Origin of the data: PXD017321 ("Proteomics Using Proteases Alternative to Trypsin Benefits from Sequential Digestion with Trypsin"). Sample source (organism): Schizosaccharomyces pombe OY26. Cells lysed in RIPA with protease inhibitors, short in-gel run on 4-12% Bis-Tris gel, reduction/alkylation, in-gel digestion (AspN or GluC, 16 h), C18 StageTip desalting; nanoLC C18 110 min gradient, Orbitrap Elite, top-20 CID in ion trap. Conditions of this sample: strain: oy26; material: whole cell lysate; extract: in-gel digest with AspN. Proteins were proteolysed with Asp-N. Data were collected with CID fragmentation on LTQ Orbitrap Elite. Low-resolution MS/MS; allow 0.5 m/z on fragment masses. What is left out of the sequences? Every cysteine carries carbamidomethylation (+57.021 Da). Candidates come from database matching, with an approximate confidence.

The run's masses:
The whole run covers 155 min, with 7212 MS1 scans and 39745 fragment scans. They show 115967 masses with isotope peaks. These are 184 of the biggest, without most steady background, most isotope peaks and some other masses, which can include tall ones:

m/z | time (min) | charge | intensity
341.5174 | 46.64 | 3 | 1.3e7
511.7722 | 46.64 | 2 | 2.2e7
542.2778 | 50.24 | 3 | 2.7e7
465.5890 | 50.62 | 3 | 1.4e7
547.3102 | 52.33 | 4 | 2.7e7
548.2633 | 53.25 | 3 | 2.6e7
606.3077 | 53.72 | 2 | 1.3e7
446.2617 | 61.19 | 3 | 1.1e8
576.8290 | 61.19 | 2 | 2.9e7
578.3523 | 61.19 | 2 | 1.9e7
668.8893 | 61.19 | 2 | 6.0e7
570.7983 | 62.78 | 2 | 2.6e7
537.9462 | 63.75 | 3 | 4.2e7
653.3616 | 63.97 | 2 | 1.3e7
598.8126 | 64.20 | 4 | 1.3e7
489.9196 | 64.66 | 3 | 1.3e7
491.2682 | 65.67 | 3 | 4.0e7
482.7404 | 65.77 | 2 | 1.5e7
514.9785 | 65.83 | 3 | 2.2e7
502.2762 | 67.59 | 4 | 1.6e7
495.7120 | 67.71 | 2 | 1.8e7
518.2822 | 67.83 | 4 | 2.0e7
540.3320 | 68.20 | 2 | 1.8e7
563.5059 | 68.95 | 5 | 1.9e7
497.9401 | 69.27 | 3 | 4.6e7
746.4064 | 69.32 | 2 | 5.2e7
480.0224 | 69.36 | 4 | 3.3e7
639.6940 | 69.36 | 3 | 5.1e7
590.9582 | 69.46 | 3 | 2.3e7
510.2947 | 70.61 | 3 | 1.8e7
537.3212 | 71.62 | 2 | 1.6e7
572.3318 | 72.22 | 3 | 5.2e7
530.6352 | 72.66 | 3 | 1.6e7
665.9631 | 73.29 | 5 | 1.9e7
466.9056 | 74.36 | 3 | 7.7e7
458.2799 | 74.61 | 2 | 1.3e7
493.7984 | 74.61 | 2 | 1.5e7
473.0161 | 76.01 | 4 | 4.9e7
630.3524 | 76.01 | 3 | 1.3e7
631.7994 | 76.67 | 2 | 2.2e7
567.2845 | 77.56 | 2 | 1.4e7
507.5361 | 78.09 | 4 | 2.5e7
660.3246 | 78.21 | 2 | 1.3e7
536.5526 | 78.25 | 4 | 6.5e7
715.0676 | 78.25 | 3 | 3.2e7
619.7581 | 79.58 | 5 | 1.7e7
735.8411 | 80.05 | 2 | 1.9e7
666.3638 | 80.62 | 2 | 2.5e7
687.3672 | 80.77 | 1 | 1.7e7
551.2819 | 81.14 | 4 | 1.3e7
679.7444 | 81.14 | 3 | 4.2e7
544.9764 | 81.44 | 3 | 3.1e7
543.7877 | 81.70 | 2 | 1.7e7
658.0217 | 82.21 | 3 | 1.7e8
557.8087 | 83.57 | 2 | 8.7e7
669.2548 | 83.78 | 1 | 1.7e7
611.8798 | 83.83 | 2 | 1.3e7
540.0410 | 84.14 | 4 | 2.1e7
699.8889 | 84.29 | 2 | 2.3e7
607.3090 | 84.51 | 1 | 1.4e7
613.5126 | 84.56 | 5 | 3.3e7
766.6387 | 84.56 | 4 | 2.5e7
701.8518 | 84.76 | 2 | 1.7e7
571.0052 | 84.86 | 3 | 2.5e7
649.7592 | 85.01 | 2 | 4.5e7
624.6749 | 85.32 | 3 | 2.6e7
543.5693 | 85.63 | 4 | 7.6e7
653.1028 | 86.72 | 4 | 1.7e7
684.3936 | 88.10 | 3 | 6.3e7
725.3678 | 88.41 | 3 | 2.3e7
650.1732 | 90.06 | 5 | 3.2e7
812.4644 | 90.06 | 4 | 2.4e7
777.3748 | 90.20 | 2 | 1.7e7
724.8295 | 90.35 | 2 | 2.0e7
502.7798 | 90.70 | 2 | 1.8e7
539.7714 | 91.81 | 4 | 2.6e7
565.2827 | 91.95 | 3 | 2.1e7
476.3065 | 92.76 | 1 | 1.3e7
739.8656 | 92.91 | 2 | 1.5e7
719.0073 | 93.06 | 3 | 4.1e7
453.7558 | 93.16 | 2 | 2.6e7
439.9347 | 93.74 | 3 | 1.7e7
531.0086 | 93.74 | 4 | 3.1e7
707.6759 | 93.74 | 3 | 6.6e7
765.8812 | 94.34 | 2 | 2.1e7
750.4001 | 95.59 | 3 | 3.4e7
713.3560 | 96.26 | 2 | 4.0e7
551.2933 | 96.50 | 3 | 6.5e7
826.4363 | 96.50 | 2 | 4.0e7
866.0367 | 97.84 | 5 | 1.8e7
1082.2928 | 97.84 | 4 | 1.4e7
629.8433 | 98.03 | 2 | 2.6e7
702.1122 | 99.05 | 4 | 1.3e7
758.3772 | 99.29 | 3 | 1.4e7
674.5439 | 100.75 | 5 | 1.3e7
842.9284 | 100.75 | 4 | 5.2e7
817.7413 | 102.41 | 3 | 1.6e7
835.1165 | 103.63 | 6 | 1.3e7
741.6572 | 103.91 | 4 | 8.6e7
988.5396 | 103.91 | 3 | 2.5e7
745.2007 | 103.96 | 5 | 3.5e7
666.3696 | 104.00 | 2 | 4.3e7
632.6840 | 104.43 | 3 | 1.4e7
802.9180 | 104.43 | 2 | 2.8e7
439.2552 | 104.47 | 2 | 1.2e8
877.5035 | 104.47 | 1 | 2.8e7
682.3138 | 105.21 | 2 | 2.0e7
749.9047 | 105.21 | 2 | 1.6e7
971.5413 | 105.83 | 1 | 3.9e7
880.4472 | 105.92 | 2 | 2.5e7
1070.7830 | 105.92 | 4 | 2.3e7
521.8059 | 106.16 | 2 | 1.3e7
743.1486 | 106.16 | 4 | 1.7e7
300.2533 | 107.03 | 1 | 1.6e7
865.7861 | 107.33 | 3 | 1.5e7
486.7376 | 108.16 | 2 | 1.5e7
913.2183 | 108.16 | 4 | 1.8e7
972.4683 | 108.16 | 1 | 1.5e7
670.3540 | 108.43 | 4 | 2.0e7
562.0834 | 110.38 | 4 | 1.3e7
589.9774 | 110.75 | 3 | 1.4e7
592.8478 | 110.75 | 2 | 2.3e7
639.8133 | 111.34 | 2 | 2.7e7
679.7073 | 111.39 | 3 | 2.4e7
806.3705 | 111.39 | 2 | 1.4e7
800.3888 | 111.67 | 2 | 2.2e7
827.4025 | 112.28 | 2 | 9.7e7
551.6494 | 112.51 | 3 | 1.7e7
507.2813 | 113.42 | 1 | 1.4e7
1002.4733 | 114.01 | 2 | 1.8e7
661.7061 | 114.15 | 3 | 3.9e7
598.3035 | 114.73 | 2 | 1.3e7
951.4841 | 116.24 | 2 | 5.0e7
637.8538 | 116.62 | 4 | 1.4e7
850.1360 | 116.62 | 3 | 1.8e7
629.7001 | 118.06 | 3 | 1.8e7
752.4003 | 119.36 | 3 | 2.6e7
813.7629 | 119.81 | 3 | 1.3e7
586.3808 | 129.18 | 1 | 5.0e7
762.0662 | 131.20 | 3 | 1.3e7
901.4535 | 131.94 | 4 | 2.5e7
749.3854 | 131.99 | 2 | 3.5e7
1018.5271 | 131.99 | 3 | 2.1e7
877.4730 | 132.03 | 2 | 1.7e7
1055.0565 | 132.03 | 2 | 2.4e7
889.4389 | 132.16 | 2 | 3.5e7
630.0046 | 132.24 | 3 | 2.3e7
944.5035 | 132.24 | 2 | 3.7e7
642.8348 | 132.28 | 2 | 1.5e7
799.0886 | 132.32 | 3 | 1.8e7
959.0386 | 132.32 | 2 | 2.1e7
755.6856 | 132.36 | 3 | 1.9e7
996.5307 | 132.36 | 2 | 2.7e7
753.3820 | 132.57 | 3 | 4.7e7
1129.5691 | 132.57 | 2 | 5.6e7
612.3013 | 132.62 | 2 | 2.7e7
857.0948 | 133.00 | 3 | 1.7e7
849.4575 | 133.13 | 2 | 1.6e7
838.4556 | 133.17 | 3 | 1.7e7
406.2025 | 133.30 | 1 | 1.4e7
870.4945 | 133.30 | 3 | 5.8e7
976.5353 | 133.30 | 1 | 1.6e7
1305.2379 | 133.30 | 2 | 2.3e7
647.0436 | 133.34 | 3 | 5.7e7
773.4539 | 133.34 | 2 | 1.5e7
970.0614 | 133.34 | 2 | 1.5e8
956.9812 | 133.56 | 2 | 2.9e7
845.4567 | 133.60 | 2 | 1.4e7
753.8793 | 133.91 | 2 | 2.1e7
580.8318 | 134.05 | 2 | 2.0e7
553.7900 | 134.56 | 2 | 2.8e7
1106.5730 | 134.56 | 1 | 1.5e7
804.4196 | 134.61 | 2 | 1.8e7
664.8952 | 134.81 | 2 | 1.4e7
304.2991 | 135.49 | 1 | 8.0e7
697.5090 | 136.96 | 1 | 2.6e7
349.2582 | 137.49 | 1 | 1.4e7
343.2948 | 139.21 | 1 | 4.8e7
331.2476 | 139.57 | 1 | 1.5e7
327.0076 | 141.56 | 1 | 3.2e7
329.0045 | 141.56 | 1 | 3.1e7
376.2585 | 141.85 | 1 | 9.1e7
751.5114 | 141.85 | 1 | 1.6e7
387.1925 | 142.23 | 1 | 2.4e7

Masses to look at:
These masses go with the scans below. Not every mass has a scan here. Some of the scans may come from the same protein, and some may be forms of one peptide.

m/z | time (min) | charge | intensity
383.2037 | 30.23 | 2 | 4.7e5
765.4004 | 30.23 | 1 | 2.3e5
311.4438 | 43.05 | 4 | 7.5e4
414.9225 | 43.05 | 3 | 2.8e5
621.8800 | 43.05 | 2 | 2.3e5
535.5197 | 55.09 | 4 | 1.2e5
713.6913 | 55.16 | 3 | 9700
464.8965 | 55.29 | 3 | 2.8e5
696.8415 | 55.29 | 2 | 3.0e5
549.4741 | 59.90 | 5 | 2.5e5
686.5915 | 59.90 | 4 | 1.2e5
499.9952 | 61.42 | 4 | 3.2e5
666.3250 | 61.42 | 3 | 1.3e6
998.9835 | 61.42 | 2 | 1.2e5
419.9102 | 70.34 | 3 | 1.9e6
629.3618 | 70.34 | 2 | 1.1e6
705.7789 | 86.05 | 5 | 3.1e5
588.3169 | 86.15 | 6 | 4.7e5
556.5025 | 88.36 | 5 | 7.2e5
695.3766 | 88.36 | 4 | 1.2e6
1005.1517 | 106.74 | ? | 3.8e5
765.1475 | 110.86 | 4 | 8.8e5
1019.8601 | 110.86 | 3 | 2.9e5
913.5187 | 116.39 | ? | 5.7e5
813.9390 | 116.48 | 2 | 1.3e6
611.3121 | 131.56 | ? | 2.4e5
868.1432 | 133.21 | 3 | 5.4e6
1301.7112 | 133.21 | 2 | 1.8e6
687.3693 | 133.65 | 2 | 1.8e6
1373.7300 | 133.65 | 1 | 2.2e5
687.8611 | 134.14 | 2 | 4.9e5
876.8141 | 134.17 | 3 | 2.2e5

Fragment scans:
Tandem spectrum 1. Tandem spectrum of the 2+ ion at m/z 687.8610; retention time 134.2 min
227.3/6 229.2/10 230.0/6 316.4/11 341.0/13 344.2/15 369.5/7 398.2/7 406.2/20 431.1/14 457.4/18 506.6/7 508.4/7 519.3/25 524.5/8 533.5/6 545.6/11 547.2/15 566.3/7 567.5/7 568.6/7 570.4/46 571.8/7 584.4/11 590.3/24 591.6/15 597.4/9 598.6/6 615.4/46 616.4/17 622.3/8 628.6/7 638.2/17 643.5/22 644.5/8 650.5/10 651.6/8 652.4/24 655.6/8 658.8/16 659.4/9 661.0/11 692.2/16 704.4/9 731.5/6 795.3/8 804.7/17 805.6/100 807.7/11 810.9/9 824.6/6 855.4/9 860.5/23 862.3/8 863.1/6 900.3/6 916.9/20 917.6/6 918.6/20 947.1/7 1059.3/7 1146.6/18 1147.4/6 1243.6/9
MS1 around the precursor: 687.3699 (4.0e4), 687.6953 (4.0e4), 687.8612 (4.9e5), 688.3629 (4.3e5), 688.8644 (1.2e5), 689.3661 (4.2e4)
Annotation: 229.2 (y2), 316.4 (y3 or a3), 344.2 (b3), 457.4 (b4), 570.4 (b5), 805.6 (y8), 855.4 (b8), 918.6 (y9), 1146.6 (b11), 1243.6 (b12)
Peptide candidates:
#1 DVELILN[Deamidated]GGFSPL [98%]
Source protein: Sulfate adenylyltransferase (sua1, P78937)

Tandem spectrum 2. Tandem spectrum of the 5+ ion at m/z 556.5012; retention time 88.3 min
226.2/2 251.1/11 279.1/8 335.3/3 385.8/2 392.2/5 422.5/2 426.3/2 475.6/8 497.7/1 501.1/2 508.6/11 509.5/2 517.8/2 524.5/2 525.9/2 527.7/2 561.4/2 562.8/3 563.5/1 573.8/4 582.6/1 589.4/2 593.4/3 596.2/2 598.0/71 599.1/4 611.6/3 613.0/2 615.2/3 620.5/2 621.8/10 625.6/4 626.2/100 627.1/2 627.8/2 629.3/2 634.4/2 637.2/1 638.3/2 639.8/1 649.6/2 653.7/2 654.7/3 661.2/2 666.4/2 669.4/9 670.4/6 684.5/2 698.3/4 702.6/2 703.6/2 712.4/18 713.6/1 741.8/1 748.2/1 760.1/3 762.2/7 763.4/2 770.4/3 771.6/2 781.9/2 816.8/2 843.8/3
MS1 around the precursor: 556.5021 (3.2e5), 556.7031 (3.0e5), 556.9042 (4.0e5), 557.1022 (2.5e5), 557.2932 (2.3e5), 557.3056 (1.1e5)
Annotation: 251.1 (a2), 279.1 (b2), 335.3 (y5++), 392.2 (b3), 508.6 (y14+++), 669.4 (y5), 712.4 (y13++), 762.2 (y14++), 770.4 (y6), 843.8 (y15++)
Peptide candidates:
#1 DYLFGRAGNVYVGGKLQAVTPIRHF [90%]
Source protein: Sulfate adenylyltransferase (sua1, P78937)

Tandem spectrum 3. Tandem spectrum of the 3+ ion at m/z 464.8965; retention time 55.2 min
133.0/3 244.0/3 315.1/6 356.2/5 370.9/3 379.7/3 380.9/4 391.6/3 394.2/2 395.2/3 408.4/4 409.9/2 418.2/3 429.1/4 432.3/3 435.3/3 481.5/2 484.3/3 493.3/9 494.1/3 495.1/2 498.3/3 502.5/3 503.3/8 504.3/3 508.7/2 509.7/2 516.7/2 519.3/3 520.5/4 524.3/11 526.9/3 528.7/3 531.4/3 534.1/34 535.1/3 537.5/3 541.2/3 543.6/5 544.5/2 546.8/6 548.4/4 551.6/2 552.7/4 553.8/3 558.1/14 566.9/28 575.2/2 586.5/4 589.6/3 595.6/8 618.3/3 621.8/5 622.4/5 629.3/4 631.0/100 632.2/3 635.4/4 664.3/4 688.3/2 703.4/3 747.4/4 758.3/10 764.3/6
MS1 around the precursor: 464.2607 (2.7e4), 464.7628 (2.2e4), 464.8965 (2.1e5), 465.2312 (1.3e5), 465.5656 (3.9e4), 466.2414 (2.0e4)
Annotation: 133.0 (y1), 493.3 (b9++), 558.1 (b5), 566.9 (b10++), 629.3 (b6), 631.0 (b12++), 635.4 (y6), 758.3 (b7), 764.3 (y7)
Peptide candidates:
#1 DKANEAEKVFGAN [99%]
Source protein: Sulfate adenylyltransferase (sua1, P78937)

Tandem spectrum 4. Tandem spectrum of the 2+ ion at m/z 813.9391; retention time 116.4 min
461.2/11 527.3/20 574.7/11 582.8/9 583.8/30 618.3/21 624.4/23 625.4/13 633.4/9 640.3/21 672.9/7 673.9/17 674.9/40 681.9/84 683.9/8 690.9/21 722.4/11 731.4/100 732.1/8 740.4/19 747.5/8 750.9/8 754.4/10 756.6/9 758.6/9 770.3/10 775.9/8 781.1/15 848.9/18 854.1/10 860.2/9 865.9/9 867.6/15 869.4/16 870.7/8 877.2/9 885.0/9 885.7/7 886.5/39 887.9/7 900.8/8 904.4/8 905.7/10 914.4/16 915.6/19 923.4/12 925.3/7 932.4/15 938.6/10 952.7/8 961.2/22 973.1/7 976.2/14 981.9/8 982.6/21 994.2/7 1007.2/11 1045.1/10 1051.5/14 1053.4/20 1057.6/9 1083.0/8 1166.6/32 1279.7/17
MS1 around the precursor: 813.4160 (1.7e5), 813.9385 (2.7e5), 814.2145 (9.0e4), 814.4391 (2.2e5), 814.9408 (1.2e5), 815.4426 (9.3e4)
Annotation: 461.2 (y4), 681.9 (b13-H2O++), 731.4 (b14-H2O++), 740.4 (y7-H2O or b14++), 756.6 (y14++), 758.6 (y7), 770.3 (b7), 869.4 (b8), 982.6 (b9), 1053.4 (b10), 1166.6 (b11), 1279.7 (b12)
Peptide candidates:
#1 DPRDGQTVIAILTVE [99%]
Source protein: Sulfate adenylyltransferase (sua1, P78937)

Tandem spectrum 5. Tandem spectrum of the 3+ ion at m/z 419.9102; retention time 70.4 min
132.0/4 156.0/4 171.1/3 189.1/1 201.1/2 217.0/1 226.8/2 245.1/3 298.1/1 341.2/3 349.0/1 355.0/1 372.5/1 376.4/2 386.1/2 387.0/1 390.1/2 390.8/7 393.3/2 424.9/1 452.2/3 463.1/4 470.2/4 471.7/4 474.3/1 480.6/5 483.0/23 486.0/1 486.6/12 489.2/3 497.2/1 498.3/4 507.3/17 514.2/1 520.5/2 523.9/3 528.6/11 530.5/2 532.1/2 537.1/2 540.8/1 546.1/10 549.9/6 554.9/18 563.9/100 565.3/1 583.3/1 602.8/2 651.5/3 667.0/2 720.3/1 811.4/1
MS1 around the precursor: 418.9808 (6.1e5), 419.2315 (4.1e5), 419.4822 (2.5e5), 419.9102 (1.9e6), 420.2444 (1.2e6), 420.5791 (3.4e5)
Annotation: 132.0 (y1), 245.1 (y2), 507.3 (b10++), 528.6 (y10++), 554.9 (b11-H2O++), 563.9 (b11++)
Peptide candidates:
#1 DSLKAGDRVALL [90%]
Source protein: Sulfate adenylyltransferase (sua1, P78937)

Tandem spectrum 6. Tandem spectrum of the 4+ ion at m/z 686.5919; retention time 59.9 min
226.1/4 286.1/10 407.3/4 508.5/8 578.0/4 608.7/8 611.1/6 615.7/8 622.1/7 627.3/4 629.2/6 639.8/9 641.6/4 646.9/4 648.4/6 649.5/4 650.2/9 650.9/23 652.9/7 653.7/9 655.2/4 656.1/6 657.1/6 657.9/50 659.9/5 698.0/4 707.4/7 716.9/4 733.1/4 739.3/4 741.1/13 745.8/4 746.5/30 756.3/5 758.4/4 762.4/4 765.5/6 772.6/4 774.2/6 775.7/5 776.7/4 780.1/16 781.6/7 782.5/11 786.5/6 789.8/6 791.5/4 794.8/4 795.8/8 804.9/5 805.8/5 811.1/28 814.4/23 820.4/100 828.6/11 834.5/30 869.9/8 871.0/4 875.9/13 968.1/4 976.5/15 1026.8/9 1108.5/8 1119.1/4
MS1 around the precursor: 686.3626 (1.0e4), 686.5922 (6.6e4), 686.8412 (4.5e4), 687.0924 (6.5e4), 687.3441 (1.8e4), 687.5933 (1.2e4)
Annotation: 286.1 (y3), 407.3 (b3), 650.2 (y6), 765.5 (y7), 780.1 (y22+++), 782.5 (y15-H2O++), 791.5 (y15++), 820.4 (b22+++), 834.5 (y23+++)
Peptide candidates:
#1 DKYTPDKANEAEKVFGANDRAHPAV [99%]
Source protein: Sulfate adenylyltransferase (sua1, P78937)

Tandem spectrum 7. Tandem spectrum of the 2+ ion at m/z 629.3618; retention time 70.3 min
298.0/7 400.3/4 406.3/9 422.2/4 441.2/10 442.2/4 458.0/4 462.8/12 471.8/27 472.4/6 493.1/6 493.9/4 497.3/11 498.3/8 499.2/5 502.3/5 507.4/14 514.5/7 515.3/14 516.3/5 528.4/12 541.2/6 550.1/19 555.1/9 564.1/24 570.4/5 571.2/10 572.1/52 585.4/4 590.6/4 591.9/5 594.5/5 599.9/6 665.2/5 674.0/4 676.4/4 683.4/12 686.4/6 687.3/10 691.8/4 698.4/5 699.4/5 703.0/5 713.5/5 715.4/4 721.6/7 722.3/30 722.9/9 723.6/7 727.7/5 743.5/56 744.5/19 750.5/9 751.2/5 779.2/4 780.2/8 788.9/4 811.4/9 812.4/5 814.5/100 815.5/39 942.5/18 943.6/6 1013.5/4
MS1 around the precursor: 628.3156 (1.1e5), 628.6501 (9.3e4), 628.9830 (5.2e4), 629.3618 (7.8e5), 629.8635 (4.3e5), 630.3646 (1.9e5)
The same neutral mass as scan 5, in a different charge state and at about the same time. Recurring here: scan 5's b10++, b11++ and y10++.
Annotation: 298.0 (b3-H2O), 462.8 (y9-H2O++ or b9-H2O++), 471.8 (y9++ or b9++), 497.3 (b5-H2O), 507.4 (b10++), 515.3 (b5), 516.3 (b5 isotope), 528.4 (y10++), 564.1 (b11++), 571.2 (y5), 572.1 (y11++), 686.4 (y6), 687.3 (b7), 743.5 (y7), 744.5 (y7 isotope), 814.5 (y8), 815.5 (y8 isotope), 942.5 (y9), 943.6 (y9 isotope), 1013.5 (b10)
Peptide candidates:
#1 DSLKAGDRVALL [99%]
Source protein: Sulfate adenylyltransferase (sua1, P78937)

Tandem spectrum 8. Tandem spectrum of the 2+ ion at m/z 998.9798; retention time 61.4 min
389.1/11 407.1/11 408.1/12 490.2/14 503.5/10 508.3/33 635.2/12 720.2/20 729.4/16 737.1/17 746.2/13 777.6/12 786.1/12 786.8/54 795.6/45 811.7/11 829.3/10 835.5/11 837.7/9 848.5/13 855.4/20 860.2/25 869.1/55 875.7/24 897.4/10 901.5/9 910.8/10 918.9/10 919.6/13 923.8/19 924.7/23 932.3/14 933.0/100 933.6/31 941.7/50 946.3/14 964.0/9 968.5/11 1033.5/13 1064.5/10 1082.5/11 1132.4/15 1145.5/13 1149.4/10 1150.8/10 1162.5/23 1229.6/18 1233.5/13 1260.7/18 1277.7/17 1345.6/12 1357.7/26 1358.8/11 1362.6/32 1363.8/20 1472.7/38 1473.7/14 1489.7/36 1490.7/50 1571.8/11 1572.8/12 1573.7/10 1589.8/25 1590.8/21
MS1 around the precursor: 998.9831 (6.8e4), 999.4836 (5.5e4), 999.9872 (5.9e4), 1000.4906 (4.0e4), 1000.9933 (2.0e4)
Compared with scan 3, this peptide measures about 604.28 Da heavier. Recurring here: that scan's y6. Shifted by that mass, divided by the ion's charge: scan 3's b5 to 1162.5 (b10 here), b6 to 1233.5 (b11 here), b7 to 1362.6 (b12 here), b10++ to 869.1 (b15++ here), b12++ to 933.0 (b17++ here).
Annotation: 389.1 (b3-H2O), 407.1 (b3), 408.1 (y4), 490.2 (b4-H2O or y5-NH3), 508.3 (b4), 635.2 (y6), 720.2 (b6), 795.6 (b14++ or y15++), 835.5 (y8), 848.5 (b7), 869.1 (b15++), 901.5 (b8-H2O), 919.6 (b8), 933.0 (b17++), 941.7 (y17++), 1033.5 (b9), 1145.5 (b10-NH3), 1149.4 (y11), 1162.5 (b10), 1233.5 (b11), 1277.7 (y12), 1345.6 (b12-NH3), 1362.6 (b12), 1363.8 (b12 isotope), 1472.7 (b13-H2O or y14-NH3), 1489.7 (y14), 1490.7 (b13), 1571.8 (b14-H2O), 1589.8 (b14), 1590.8 (y15)
Peptide candidates:
#1 DKYTPDKANEAEKVFGAN [99%]
Source protein: Sulfate adenylyltransferase (sua1, P78937)

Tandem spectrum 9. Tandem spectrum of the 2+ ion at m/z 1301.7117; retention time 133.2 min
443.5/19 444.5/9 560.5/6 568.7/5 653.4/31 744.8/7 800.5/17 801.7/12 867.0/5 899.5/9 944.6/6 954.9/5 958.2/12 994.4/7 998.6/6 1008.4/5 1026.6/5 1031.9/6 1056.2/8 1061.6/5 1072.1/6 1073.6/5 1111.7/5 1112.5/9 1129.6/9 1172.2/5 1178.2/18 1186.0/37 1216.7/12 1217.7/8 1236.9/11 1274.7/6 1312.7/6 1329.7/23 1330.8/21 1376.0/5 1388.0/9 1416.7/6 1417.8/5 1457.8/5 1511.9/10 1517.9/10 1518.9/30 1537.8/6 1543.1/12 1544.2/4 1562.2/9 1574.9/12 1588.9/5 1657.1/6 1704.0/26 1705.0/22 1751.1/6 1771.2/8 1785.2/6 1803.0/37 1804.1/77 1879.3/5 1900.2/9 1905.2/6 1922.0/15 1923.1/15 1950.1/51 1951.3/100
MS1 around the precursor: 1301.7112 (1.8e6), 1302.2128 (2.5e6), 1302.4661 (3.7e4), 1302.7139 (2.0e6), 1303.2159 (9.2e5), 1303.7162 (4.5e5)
Annotation: 443.5 (y4), 653.4 (y6), 800.5 (y7), 899.5 (y8), 1186.0 (b21++), 1216.7 (b10), 1217.7 (b10 isotope), 1312.7 (b11-NH3), 1329.7 (b11), 1330.8 (b11 isotope), 1416.7 (b12), 1417.8 (b12 isotope), 1517.9 (b13), 1543.1 (y14), 1544.2 (y14 isotope), 1574.9 (b14), 1704.0 (b15), 1705.0 (b15 isotope), 1803.0 (b16), 1922.0 (a17), 1950.1 (b17)
Peptide candidates:
#1 DYLNVVENLRLSTGEVFPIPITL [99%]
Source protein: Sulfate adenylyltransferase (sua1, P78937)

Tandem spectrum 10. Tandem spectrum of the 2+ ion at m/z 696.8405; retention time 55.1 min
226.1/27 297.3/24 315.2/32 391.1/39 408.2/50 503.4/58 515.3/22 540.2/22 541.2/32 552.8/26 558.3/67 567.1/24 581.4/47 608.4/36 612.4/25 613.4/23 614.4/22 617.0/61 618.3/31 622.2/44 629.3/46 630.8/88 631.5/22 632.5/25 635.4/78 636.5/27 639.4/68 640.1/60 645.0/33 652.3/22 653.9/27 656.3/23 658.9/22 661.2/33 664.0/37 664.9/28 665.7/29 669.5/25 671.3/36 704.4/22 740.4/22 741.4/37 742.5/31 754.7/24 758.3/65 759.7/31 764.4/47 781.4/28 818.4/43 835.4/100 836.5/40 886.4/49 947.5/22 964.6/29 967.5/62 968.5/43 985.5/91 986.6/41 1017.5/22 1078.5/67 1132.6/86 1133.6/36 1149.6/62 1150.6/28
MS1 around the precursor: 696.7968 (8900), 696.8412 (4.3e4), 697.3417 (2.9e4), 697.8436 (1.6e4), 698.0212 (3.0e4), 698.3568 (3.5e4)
The same neutral mass as scan 3, in a different charge state and at about the same time. Recurring here: that scan's b5, b6, b7, y6 and y7.
Annotation: 226.1 (b2-H2O), 297.3 (b3-H2O), 315.2 (b3), 408.2 (y4), 540.2 (b5-H2O), 541.2 (b5-NH3), 558.3 (b5), 629.3 (b6), 635.4 (y6), 636.5 (y6 isotope), 639.4 (y12++), 740.4 (b7-H2O), 758.3 (b7), 764.4 (y7), 835.4 (y8), 836.5 (y8 isotope), 886.4 (b8), 947.5 (y9-NH3), 964.6 (y9), 967.5 (b9-H2O), 968.5 (b9-H2O isotope), 985.5 (b9), 986.6 (b9 isotope), 1078.5 (y10), 1132.6 (b10), 1133.6 (b10 isotope), 1149.6 (y11), 1150.6 (y11 isotope)
Peptide candidates:
#1 DKANEAEKVFGAN [99%]
Source protein: Sulfate adenylyltransferase (sua1, P78937)

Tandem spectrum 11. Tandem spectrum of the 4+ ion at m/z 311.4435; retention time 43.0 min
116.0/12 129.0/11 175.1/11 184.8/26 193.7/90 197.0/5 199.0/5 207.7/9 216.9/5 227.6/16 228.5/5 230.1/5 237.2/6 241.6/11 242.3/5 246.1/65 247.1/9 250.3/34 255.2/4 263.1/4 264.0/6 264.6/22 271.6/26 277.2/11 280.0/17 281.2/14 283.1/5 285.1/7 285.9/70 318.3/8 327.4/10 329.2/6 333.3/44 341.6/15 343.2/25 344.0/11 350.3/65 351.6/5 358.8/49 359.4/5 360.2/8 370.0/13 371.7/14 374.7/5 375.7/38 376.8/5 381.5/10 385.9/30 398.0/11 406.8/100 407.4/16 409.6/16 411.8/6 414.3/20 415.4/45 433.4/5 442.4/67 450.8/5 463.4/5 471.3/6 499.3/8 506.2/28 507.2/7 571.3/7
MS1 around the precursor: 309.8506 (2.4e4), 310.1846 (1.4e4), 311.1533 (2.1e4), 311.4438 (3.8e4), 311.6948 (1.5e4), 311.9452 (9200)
Annotation: 175.1 (y1), 207.7 (b4++), 230.1 (b2), 246.1 (y2), 264.6 (b5++), 283.1 (b3-H2O), 333.3 (b9+++), 343.2 (y3-NH3), 358.8 (y6++), 360.2 (y3), 385.9 (b7++), 414.3 (b4), 415.4 (y7++), 442.4 (b8++), 499.3 (b9++)
Peptide candidates:
#1 TKALLKDLNAR [99%]
Source protein: Sulfate adenylyltransferase (sua1, P78937)

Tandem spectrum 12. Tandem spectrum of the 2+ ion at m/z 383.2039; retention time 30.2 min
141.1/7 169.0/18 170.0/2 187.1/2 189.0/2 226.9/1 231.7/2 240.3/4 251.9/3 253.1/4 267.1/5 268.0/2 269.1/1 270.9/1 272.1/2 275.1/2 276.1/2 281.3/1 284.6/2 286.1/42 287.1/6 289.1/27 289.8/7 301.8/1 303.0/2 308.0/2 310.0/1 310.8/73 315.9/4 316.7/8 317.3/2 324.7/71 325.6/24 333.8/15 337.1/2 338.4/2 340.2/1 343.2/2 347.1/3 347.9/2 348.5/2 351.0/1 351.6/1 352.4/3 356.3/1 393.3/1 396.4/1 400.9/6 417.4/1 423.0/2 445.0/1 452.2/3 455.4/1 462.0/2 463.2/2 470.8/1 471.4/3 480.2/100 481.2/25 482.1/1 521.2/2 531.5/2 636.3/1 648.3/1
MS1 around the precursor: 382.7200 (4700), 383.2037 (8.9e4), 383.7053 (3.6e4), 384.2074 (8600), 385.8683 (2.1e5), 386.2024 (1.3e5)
Annotation: 189.0 (y2), 286.1 (y3), 289.1 (b5++), 324.7 (b6++), 343.2 (b3), 480.2 (b4), 481.2 (b4 isotope)
Peptide candidates:
#1 DRAHPAV [95%]
Source protein: Sulfate adenylyltransferase (sua1, P78937)

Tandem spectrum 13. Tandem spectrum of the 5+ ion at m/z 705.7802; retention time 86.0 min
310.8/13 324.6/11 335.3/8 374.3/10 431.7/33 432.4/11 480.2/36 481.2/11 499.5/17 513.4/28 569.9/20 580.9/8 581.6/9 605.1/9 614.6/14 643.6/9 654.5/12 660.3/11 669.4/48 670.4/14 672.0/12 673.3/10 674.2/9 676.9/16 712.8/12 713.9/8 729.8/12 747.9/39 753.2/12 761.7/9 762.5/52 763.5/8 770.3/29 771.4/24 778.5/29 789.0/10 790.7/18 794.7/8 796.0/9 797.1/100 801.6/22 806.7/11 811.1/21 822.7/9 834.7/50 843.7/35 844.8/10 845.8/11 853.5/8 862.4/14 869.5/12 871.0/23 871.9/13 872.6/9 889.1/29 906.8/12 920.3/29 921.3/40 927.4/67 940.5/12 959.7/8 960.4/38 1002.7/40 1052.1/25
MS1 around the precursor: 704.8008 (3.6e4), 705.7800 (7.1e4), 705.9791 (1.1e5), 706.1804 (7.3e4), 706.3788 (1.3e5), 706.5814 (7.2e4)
Relative to scan 2, this peptide measures about 746.39 Da heavier. Recurring here: that scan's y5, y5++, y6 and y15++.
Annotation: 324.6 (b6++), 335.3 (y5++), 374.3 (b7++), 431.7 (b8++), 480.2 (b4), 481.2 (b4 isotope), 513.4 (b9++), 569.9 (b10++), 669.4 (y5), 670.4 (y5 isotope), 672.0 (b12++), 770.3 (y6), 843.7 (y15++), 862.4 (b8), 869.5 (y7), 871.0 (b16++), 920.3 (b17++), 940.5 (y8)
Peptide candidates:
#1 DRAHPAVDYLFGRAGNVYVGGKLQAVTPIRHF [99%]
Source protein: Sulfate adenylyltransferase (sua1, P78937)

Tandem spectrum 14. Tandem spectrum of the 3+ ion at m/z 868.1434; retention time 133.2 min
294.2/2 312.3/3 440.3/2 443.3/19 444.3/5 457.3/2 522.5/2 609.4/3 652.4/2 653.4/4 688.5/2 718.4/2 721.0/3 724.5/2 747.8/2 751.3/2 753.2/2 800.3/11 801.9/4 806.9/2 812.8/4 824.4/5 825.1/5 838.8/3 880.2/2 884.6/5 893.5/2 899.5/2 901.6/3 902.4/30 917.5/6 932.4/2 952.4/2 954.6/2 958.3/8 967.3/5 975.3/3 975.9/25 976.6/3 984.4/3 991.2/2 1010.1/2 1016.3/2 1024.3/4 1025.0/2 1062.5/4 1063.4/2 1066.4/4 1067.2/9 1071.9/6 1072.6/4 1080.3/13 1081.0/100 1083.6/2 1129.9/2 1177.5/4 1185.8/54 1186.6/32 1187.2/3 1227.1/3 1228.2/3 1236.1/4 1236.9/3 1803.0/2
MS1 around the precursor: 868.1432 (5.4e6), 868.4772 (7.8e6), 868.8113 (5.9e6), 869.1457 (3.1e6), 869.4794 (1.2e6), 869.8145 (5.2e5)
Same neutral mass as scan 9, in a different charge state and at about the same time. The peaks in common include that scan's b16, b21++, y4, y6, y7 and y8.
Annotation: 443.3 (y4), 444.3 (y4 isotope), 653.4 (y6), 800.3 (y7), 899.5 (y8), 902.4 (b16++), 975.9 (b17++), 1024.3 (b18++), 1081.0 (b19++), 1185.8 (b21++), 1227.1 (b22-H2O++), 1236.1 (b22++), 1803.0 (b16)
Peptide candidates:
#1 DYLNVVENLRLSTGEVFPIPITL [90%]
Source protein: Sulfate adenylyltransferase (sua1, P78937)

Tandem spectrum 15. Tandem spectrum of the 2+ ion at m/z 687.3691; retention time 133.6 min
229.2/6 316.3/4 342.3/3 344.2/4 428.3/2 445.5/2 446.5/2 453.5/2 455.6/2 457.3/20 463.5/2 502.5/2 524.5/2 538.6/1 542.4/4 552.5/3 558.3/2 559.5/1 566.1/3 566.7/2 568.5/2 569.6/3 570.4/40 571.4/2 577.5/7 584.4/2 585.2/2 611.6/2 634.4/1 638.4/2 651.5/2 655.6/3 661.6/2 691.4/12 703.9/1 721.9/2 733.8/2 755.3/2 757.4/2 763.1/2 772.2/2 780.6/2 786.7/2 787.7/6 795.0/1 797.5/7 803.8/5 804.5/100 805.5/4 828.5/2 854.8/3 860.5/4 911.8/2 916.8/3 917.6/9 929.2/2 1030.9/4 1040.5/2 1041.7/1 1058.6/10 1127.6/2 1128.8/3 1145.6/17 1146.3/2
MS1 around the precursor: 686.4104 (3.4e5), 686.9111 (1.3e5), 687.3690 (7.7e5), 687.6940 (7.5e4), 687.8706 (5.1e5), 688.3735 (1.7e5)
Compared with scan 1, this peptide measures about 0.98 Da lighter. Recurring here: scan 1's b3, b4, b5 and y2.
Annotation: 229.2 (y2), 344.2 (b3), 457.3 (b4), 463.5 (y4), 542.4 (a5), 552.5 (b5-H2O), 570.4 (b5), 571.4 (b5 isotope), 577.5 (y6), 655.6 (a6), 691.4 (y7), 797.5 (b7), 804.5 (y8), 805.5 (y8 isotope), 917.6 (y9), 1058.6 (b10), 1128.8 (b11-NH3), 1145.6 (b11)
Peptide candidates:
#1 DVELILNGGFSPL [99%]
Source protein: Sulfate adenylyltransferase (sua1, P78937)

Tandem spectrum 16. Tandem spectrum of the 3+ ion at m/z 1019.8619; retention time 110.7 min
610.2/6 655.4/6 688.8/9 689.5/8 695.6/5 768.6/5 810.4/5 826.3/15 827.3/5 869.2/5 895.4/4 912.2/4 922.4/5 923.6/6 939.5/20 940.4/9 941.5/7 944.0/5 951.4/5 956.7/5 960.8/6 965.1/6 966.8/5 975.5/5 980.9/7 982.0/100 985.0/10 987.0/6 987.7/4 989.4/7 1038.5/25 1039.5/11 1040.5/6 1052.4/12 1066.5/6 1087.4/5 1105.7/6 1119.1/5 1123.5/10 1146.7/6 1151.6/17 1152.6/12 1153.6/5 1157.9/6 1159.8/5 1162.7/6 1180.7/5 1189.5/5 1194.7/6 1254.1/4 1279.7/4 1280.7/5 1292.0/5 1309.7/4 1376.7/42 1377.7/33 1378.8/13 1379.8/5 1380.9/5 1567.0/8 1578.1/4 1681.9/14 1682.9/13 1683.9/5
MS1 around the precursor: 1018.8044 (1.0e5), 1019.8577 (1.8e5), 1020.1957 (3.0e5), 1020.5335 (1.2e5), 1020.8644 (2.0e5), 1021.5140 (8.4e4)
Annotation: 610.2 (y4), 655.4 (b11++), 688.8 (y11++), 810.4 (b7), 826.3 (y6), 827.3 (y6 isotope), 922.4 (y7-NH3), 923.6 (b8), 939.5 (y7), 940.4 (y7 isotope), 1038.5 (y8), 1039.5 (y8 isotope), 1052.4 (b9), 1151.6 (y9), 1180.7 (b10), 1279.7 (y10), 1309.7 (b11), 1376.7 (y11), 1377.7 (y11 isotope), 1681.9 (b15), 1682.9 (b15 isotope)
Peptide candidates:
#1 DAPLREQLEQEATSLPKIVLSERQFC [99%]
Source protein: Sulfate adenylyltransferase (sua1, P78937)

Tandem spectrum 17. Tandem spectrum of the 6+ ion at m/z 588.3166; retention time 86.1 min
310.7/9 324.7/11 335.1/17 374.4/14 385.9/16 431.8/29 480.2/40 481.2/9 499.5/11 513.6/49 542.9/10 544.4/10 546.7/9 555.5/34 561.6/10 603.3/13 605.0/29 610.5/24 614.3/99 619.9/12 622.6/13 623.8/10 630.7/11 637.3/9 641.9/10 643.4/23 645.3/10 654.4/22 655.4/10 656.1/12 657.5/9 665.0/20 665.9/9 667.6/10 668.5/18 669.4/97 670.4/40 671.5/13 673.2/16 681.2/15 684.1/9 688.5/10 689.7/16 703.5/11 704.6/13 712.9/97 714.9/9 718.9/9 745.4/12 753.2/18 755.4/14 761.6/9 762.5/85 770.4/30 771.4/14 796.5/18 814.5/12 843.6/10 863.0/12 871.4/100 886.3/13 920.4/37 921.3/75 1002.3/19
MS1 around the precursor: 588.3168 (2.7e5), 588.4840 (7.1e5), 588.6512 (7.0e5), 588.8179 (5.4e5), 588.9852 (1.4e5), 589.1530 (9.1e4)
The same neutral mass as scan 13, in a different charge state and at about the same time. The peaks in common include that scan's b7++, b8++, b9++, b16++, b17++, y5, y6 and y15++.
Annotation: 324.7 (b6++), 374.4 (b7++), 431.8 (b8++), 480.2 (b4), 481.2 (b4 isotope), 513.6 (b9++), 614.3 (b17+++), 643.4 (b11++), 669.4 (y5), 670.4 (y5 isotope), 770.4 (y6), 771.4 (y6 isotope), 843.6 (y15++), 871.4 (b16++), 920.4 (b17++)
Peptide candidates:
#1 DRAHPAVDYLFGRAGNVYVGGKLQAVTPIRHF [99%]
Source protein: Sulfate adenylyltransferase (sua1, P78937)

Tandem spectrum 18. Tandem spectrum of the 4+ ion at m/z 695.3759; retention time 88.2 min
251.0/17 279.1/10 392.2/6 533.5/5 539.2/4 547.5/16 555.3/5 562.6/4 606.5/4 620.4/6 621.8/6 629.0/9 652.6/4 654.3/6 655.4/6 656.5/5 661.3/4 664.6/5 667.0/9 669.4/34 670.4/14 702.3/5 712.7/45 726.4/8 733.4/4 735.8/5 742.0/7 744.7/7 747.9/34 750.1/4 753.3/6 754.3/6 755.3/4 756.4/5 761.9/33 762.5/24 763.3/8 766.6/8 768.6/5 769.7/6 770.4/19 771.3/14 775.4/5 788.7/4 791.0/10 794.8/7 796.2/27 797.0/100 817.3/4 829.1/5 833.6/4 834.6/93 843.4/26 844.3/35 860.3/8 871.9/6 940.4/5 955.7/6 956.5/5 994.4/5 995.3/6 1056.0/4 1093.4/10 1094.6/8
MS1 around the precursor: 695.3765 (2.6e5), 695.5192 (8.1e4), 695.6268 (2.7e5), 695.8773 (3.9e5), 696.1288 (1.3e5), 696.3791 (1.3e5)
The same neutral mass as scan 2, at another charge and at about the same time. Shared peaks include scan 2's b2, b3, y5, y6, y13++, y14++ and y15++.
Annotation: 251.0 (a2), 279.1 (b2), 392.2 (b3), 539.2 (b4), 547.5 (b10++), 555.3 (y4-NH3), 629.0 (b11++), 669.4 (y5), 670.4 (y5 isotope), 712.7 (y13++), 726.4 (b14-H2O++), 761.9 (y14++), 770.4 (y6), 834.6 (y23+++ or y15-H2O++), 843.4 (y15++), 940.4 (y8), 955.7 (b18++), 994.4 (b9), 1093.4 (b10), 1094.6 (b10 isotope)
Peptide candidates:
#1 DYLFGRAGNVYVGGKLQAVTPIRHF [99%]
Source protein: Sulfate adenylyltransferase (sua1, P78937)

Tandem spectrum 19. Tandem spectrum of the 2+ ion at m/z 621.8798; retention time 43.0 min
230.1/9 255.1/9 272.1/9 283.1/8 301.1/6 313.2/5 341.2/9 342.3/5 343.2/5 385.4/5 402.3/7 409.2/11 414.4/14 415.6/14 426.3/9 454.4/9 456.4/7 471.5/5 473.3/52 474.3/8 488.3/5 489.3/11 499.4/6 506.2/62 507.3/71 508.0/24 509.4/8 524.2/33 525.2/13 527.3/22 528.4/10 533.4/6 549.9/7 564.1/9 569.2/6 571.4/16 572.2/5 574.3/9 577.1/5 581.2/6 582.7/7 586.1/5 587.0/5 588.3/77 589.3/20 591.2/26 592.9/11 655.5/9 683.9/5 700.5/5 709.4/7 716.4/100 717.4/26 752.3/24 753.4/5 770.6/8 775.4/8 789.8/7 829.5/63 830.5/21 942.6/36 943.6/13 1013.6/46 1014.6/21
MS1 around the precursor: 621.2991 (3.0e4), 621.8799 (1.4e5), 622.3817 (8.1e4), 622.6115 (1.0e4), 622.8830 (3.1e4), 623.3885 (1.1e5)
Annotation: 230.1 (b2), 283.1 (b3-H2O), 301.1 (b3), 343.2 (y3-NH3), 473.3 (y4), 474.3 (y4 isotope), 507.3 (y9++), 509.4 (b5-H2O), 527.3 (b5), 528.4 (b5 isotope), 571.4 (y10++), 588.3 (y5), 589.3 (y5 isotope), 655.5 (b6), 716.4 (y6), 717.4 (y6 isotope), 770.6 (b7), 829.5 (y7), 830.5 (y7 isotope), 942.6 (y8), 943.6 (y8 isotope), 1013.6 (y9), 1014.6 (y9 isotope)
Peptide candidates:
#1 TKALLKDLNAR [99%]
Source protein: Sulfate adenylyltransferase (sua1, P78937)

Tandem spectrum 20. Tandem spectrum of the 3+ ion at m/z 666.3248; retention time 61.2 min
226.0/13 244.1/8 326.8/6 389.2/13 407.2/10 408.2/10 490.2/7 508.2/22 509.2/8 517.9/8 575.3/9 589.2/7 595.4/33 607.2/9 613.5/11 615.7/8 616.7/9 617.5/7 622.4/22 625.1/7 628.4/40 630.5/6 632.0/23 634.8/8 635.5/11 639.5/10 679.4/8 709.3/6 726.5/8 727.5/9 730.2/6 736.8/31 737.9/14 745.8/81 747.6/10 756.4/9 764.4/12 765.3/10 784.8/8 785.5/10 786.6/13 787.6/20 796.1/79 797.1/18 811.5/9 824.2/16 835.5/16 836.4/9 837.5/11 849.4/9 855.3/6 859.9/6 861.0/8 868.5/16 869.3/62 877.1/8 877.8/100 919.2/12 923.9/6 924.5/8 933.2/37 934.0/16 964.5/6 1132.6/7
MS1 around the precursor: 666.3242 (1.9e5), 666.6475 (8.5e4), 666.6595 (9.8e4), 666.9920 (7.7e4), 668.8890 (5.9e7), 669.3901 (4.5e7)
The same neutral mass as scan 8, at another charge and at about the same time. Recurring here: scan 8's b3, b4, b15++, b17++, y4 and y8.
Annotation: 226.0 (b2-H2O), 389.2 (b3-H2O), 407.2 (b3), 408.2 (y4), 508.2 (b4), 509.2 (b4 isotope), 575.3 (y11++), 628.4 (y17+++), 639.5 (y12++), 745.8 (b13++ or y14++), 764.4 (y7), 796.1 (y15++), 835.5 (y8), 836.4 (y8 isotope), 869.3 (b15++), 877.8 (y16++), 933.2 (b17++), 964.5 (y9), 1132.6 (y11-NH3)
Peptide candidates:
#1 DKYTPDKANEAEKVFGAN [99%]
Source protein: Sulfate adenylyltransferase (sua1, P78937)

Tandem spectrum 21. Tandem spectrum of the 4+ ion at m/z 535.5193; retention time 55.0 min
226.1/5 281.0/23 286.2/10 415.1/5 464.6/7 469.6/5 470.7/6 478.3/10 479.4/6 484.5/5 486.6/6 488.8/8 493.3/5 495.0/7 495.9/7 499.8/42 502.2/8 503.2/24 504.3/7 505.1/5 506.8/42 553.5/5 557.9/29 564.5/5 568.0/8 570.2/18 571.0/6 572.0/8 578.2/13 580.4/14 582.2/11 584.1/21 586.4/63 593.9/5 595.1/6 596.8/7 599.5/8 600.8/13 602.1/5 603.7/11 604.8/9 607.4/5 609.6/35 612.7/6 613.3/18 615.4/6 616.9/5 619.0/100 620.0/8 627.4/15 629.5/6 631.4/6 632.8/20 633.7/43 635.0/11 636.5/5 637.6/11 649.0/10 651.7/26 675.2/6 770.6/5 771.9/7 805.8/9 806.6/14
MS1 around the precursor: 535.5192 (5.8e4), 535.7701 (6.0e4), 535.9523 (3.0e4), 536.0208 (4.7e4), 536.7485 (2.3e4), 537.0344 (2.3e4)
Relative to scan 6, the neutral mass is about 604.29 Da lighter. The peaks in common include scan 6's y3. Shifted by that mass, divided by the ion's charge: that scan's b22+++ to 619.0 (b17+++ here), y23+++ to 632.8 (y18+++ here).
Annotation: 226.1 (b2-H2O), 286.2 (y3), 557.9 (b10-H2O++), 578.2 (y11++), 586.4 (b11-H2O++), 619.0 (b17+++), 627.4 (y12++), 632.8 (y18+++)
Peptide candidates:
#1 DKANEAEKVFGANDRAHPAV [90%]
Source protein: Sulfate adenylyltransferase (sua1, P78937)

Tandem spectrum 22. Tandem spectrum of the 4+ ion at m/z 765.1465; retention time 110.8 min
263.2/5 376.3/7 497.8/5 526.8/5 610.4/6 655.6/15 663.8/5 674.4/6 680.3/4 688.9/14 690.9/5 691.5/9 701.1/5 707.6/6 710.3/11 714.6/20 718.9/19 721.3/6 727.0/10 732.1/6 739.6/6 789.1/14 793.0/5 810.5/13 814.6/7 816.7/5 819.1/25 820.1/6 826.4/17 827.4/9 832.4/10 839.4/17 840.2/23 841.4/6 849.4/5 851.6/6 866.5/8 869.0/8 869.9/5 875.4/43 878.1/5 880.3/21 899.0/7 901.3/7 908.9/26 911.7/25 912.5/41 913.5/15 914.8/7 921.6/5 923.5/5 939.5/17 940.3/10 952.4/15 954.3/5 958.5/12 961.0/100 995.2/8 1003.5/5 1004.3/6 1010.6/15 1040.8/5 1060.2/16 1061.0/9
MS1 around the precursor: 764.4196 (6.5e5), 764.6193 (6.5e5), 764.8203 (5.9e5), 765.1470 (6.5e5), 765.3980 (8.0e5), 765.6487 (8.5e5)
The same neutral mass as scan 16, in a different charge state and at about the same time. The peaks in common include scan 16's b7, b8, b11++, y4, y6, y7 and y11++.
Annotation: 610.4 (y4), 655.6 (b11++), 688.9 (y11++), 721.3 (y5-H2O), 739.6 (y5), 789.1 (y13++), 810.5 (b7), 826.4 (y6), 827.4 (y6 isotope), 839.4 (y14++), 841.4 (b15++), 875.4 (y15++), 911.7 (b24+++), 923.5 (b8), 939.5 (y7), 954.3 (b17++), 961.0 (b25+++), 1003.5 (y17++), 1010.6 (b18++), 1060.2 (b19++)
Peptide candidates:
#1 DAPLREQLEQEATSLPKIVLSERQFC [99%]
Source protein: Sulfate adenylyltransferase (sua1, P78937)

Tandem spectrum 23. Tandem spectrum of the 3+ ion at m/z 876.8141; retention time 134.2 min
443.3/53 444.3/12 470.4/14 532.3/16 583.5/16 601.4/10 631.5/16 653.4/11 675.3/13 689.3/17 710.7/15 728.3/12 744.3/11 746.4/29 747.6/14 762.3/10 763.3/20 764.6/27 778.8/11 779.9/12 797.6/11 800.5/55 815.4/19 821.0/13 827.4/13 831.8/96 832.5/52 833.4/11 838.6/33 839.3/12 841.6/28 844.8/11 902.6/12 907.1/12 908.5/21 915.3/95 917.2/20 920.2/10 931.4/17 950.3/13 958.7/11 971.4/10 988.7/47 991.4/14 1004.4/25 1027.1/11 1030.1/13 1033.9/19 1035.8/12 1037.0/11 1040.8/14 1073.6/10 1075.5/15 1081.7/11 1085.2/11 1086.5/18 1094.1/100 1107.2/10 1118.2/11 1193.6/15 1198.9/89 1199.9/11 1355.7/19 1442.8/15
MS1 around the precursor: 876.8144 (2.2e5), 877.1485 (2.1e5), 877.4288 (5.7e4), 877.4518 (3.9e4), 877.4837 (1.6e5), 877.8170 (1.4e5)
Relative to scan 9, this peptide measures about 26.01 Da heavier. The peaks in common include that scan's y4, y6 and y7. Moved by the same mass, divided by the ion's charge: that scan's b11 to 1355.7, b12 to 1442.8, b21++ to 1198.9.
Annotation: 443.3 (y4), 444.3 (y4 isotope), 532.3 (b4), 653.4 (y6), 800.5 (y7), 915.3 (b16++), 950.3 (y17++), 988.7 (b17++), 1086.5 (b9), 1094.1 (b19++), 1198.9 (b21++), 1355.7 (b11), 1442.8 (b12)
Peptide candidates:
#1 [Delta:H(2)C(2)]-DYLNVVENLRLSTGEVFPIPITL [60%]
#2 other [40%]
Source protein: Sulfate adenylyltransferase (sua1, P78937), if the peptide is right

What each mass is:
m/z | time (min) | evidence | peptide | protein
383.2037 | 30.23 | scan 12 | DRAHPAV | sua1
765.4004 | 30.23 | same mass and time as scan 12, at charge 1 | DRAHPAV | sua1
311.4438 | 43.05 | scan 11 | TKALLKDLNAR | sua1
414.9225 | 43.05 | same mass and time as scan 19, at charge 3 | TKALLKDLNAR | sua1
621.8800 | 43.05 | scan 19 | TKALLKDLNAR | sua1
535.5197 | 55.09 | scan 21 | DKANEAEKVFGANDRAHPAV | sua1
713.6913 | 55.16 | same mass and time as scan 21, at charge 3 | DKANEAEKVFGANDRAHPAV | sua1
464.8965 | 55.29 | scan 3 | DKANEAEKVFGAN | sua1
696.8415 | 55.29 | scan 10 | DKANEAEKVFGAN | sua1
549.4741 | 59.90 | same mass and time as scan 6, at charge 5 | DKYTPDKANEAEKVFGANDRAHPAV | sua1
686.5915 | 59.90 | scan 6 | DKYTPDKANEAEKVFGANDRAHPAV | sua1
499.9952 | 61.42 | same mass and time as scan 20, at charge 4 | DKYTPDKANEAEKVFGAN | sua1
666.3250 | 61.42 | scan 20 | DKYTPDKANEAEKVFGAN | sua1
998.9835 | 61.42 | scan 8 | DKYTPDKANEAEKVFGAN | sua1
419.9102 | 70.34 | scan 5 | DSLKAGDRVALL | sua1
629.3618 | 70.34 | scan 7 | DSLKAGDRVALL | sua1
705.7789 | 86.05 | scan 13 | DRAHPAVDYLFGRAGNVYVGGKLQAVTPIRHF | sua1
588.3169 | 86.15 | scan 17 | DRAHPAVDYLFGRAGNVYVGGKLQAVTPIRHF | sua1
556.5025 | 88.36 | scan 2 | DYLFGRAGNVYVGGKLQAVTPIRHF | sua1
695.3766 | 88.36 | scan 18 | DYLFGRAGNVYVGGKLQAVTPIRHF | sua1
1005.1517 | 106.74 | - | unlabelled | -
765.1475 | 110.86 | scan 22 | DAPLREQLEQEATSLPKIVLSERQFC | sua1
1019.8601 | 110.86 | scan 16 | DAPLREQLEQEATSLPKIVLSERQFC | sua1
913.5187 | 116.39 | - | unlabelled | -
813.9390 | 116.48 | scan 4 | DPRDGQTVIAILTVE | sua1
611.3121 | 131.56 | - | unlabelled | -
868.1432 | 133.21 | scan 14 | DYLNVVENLRLSTGEVFPIPITL | sua1
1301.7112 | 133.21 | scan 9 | DYLNVVENLRLSTGEVFPIPITL | sua1
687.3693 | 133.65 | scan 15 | DVELILNGGFSPL | sua1
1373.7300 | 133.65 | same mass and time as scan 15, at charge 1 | DVELILNGGFSPL | sua1
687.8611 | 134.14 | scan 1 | DVELILN[Deamidated]GGFSPL | sua1
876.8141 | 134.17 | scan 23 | [Delta:H(2)C(2)]-DYLNVVENLRLSTGEVFPIPITL (uncertain) | sua1, if the peptide is right

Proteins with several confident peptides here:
- Scans 1, 2, 3, 4, 5, 6, 7, 8, 9, 10, 11, 12, 13, 14, 15, 16, 17, 18, 19, 20, 21 and 22: 13 peptides of Sulfate adenylyltransferase (sua1, P78937). These scans cover residues 2-51, 59-81 and 89-165 of its 490 residues. Scan 23 may belong here too.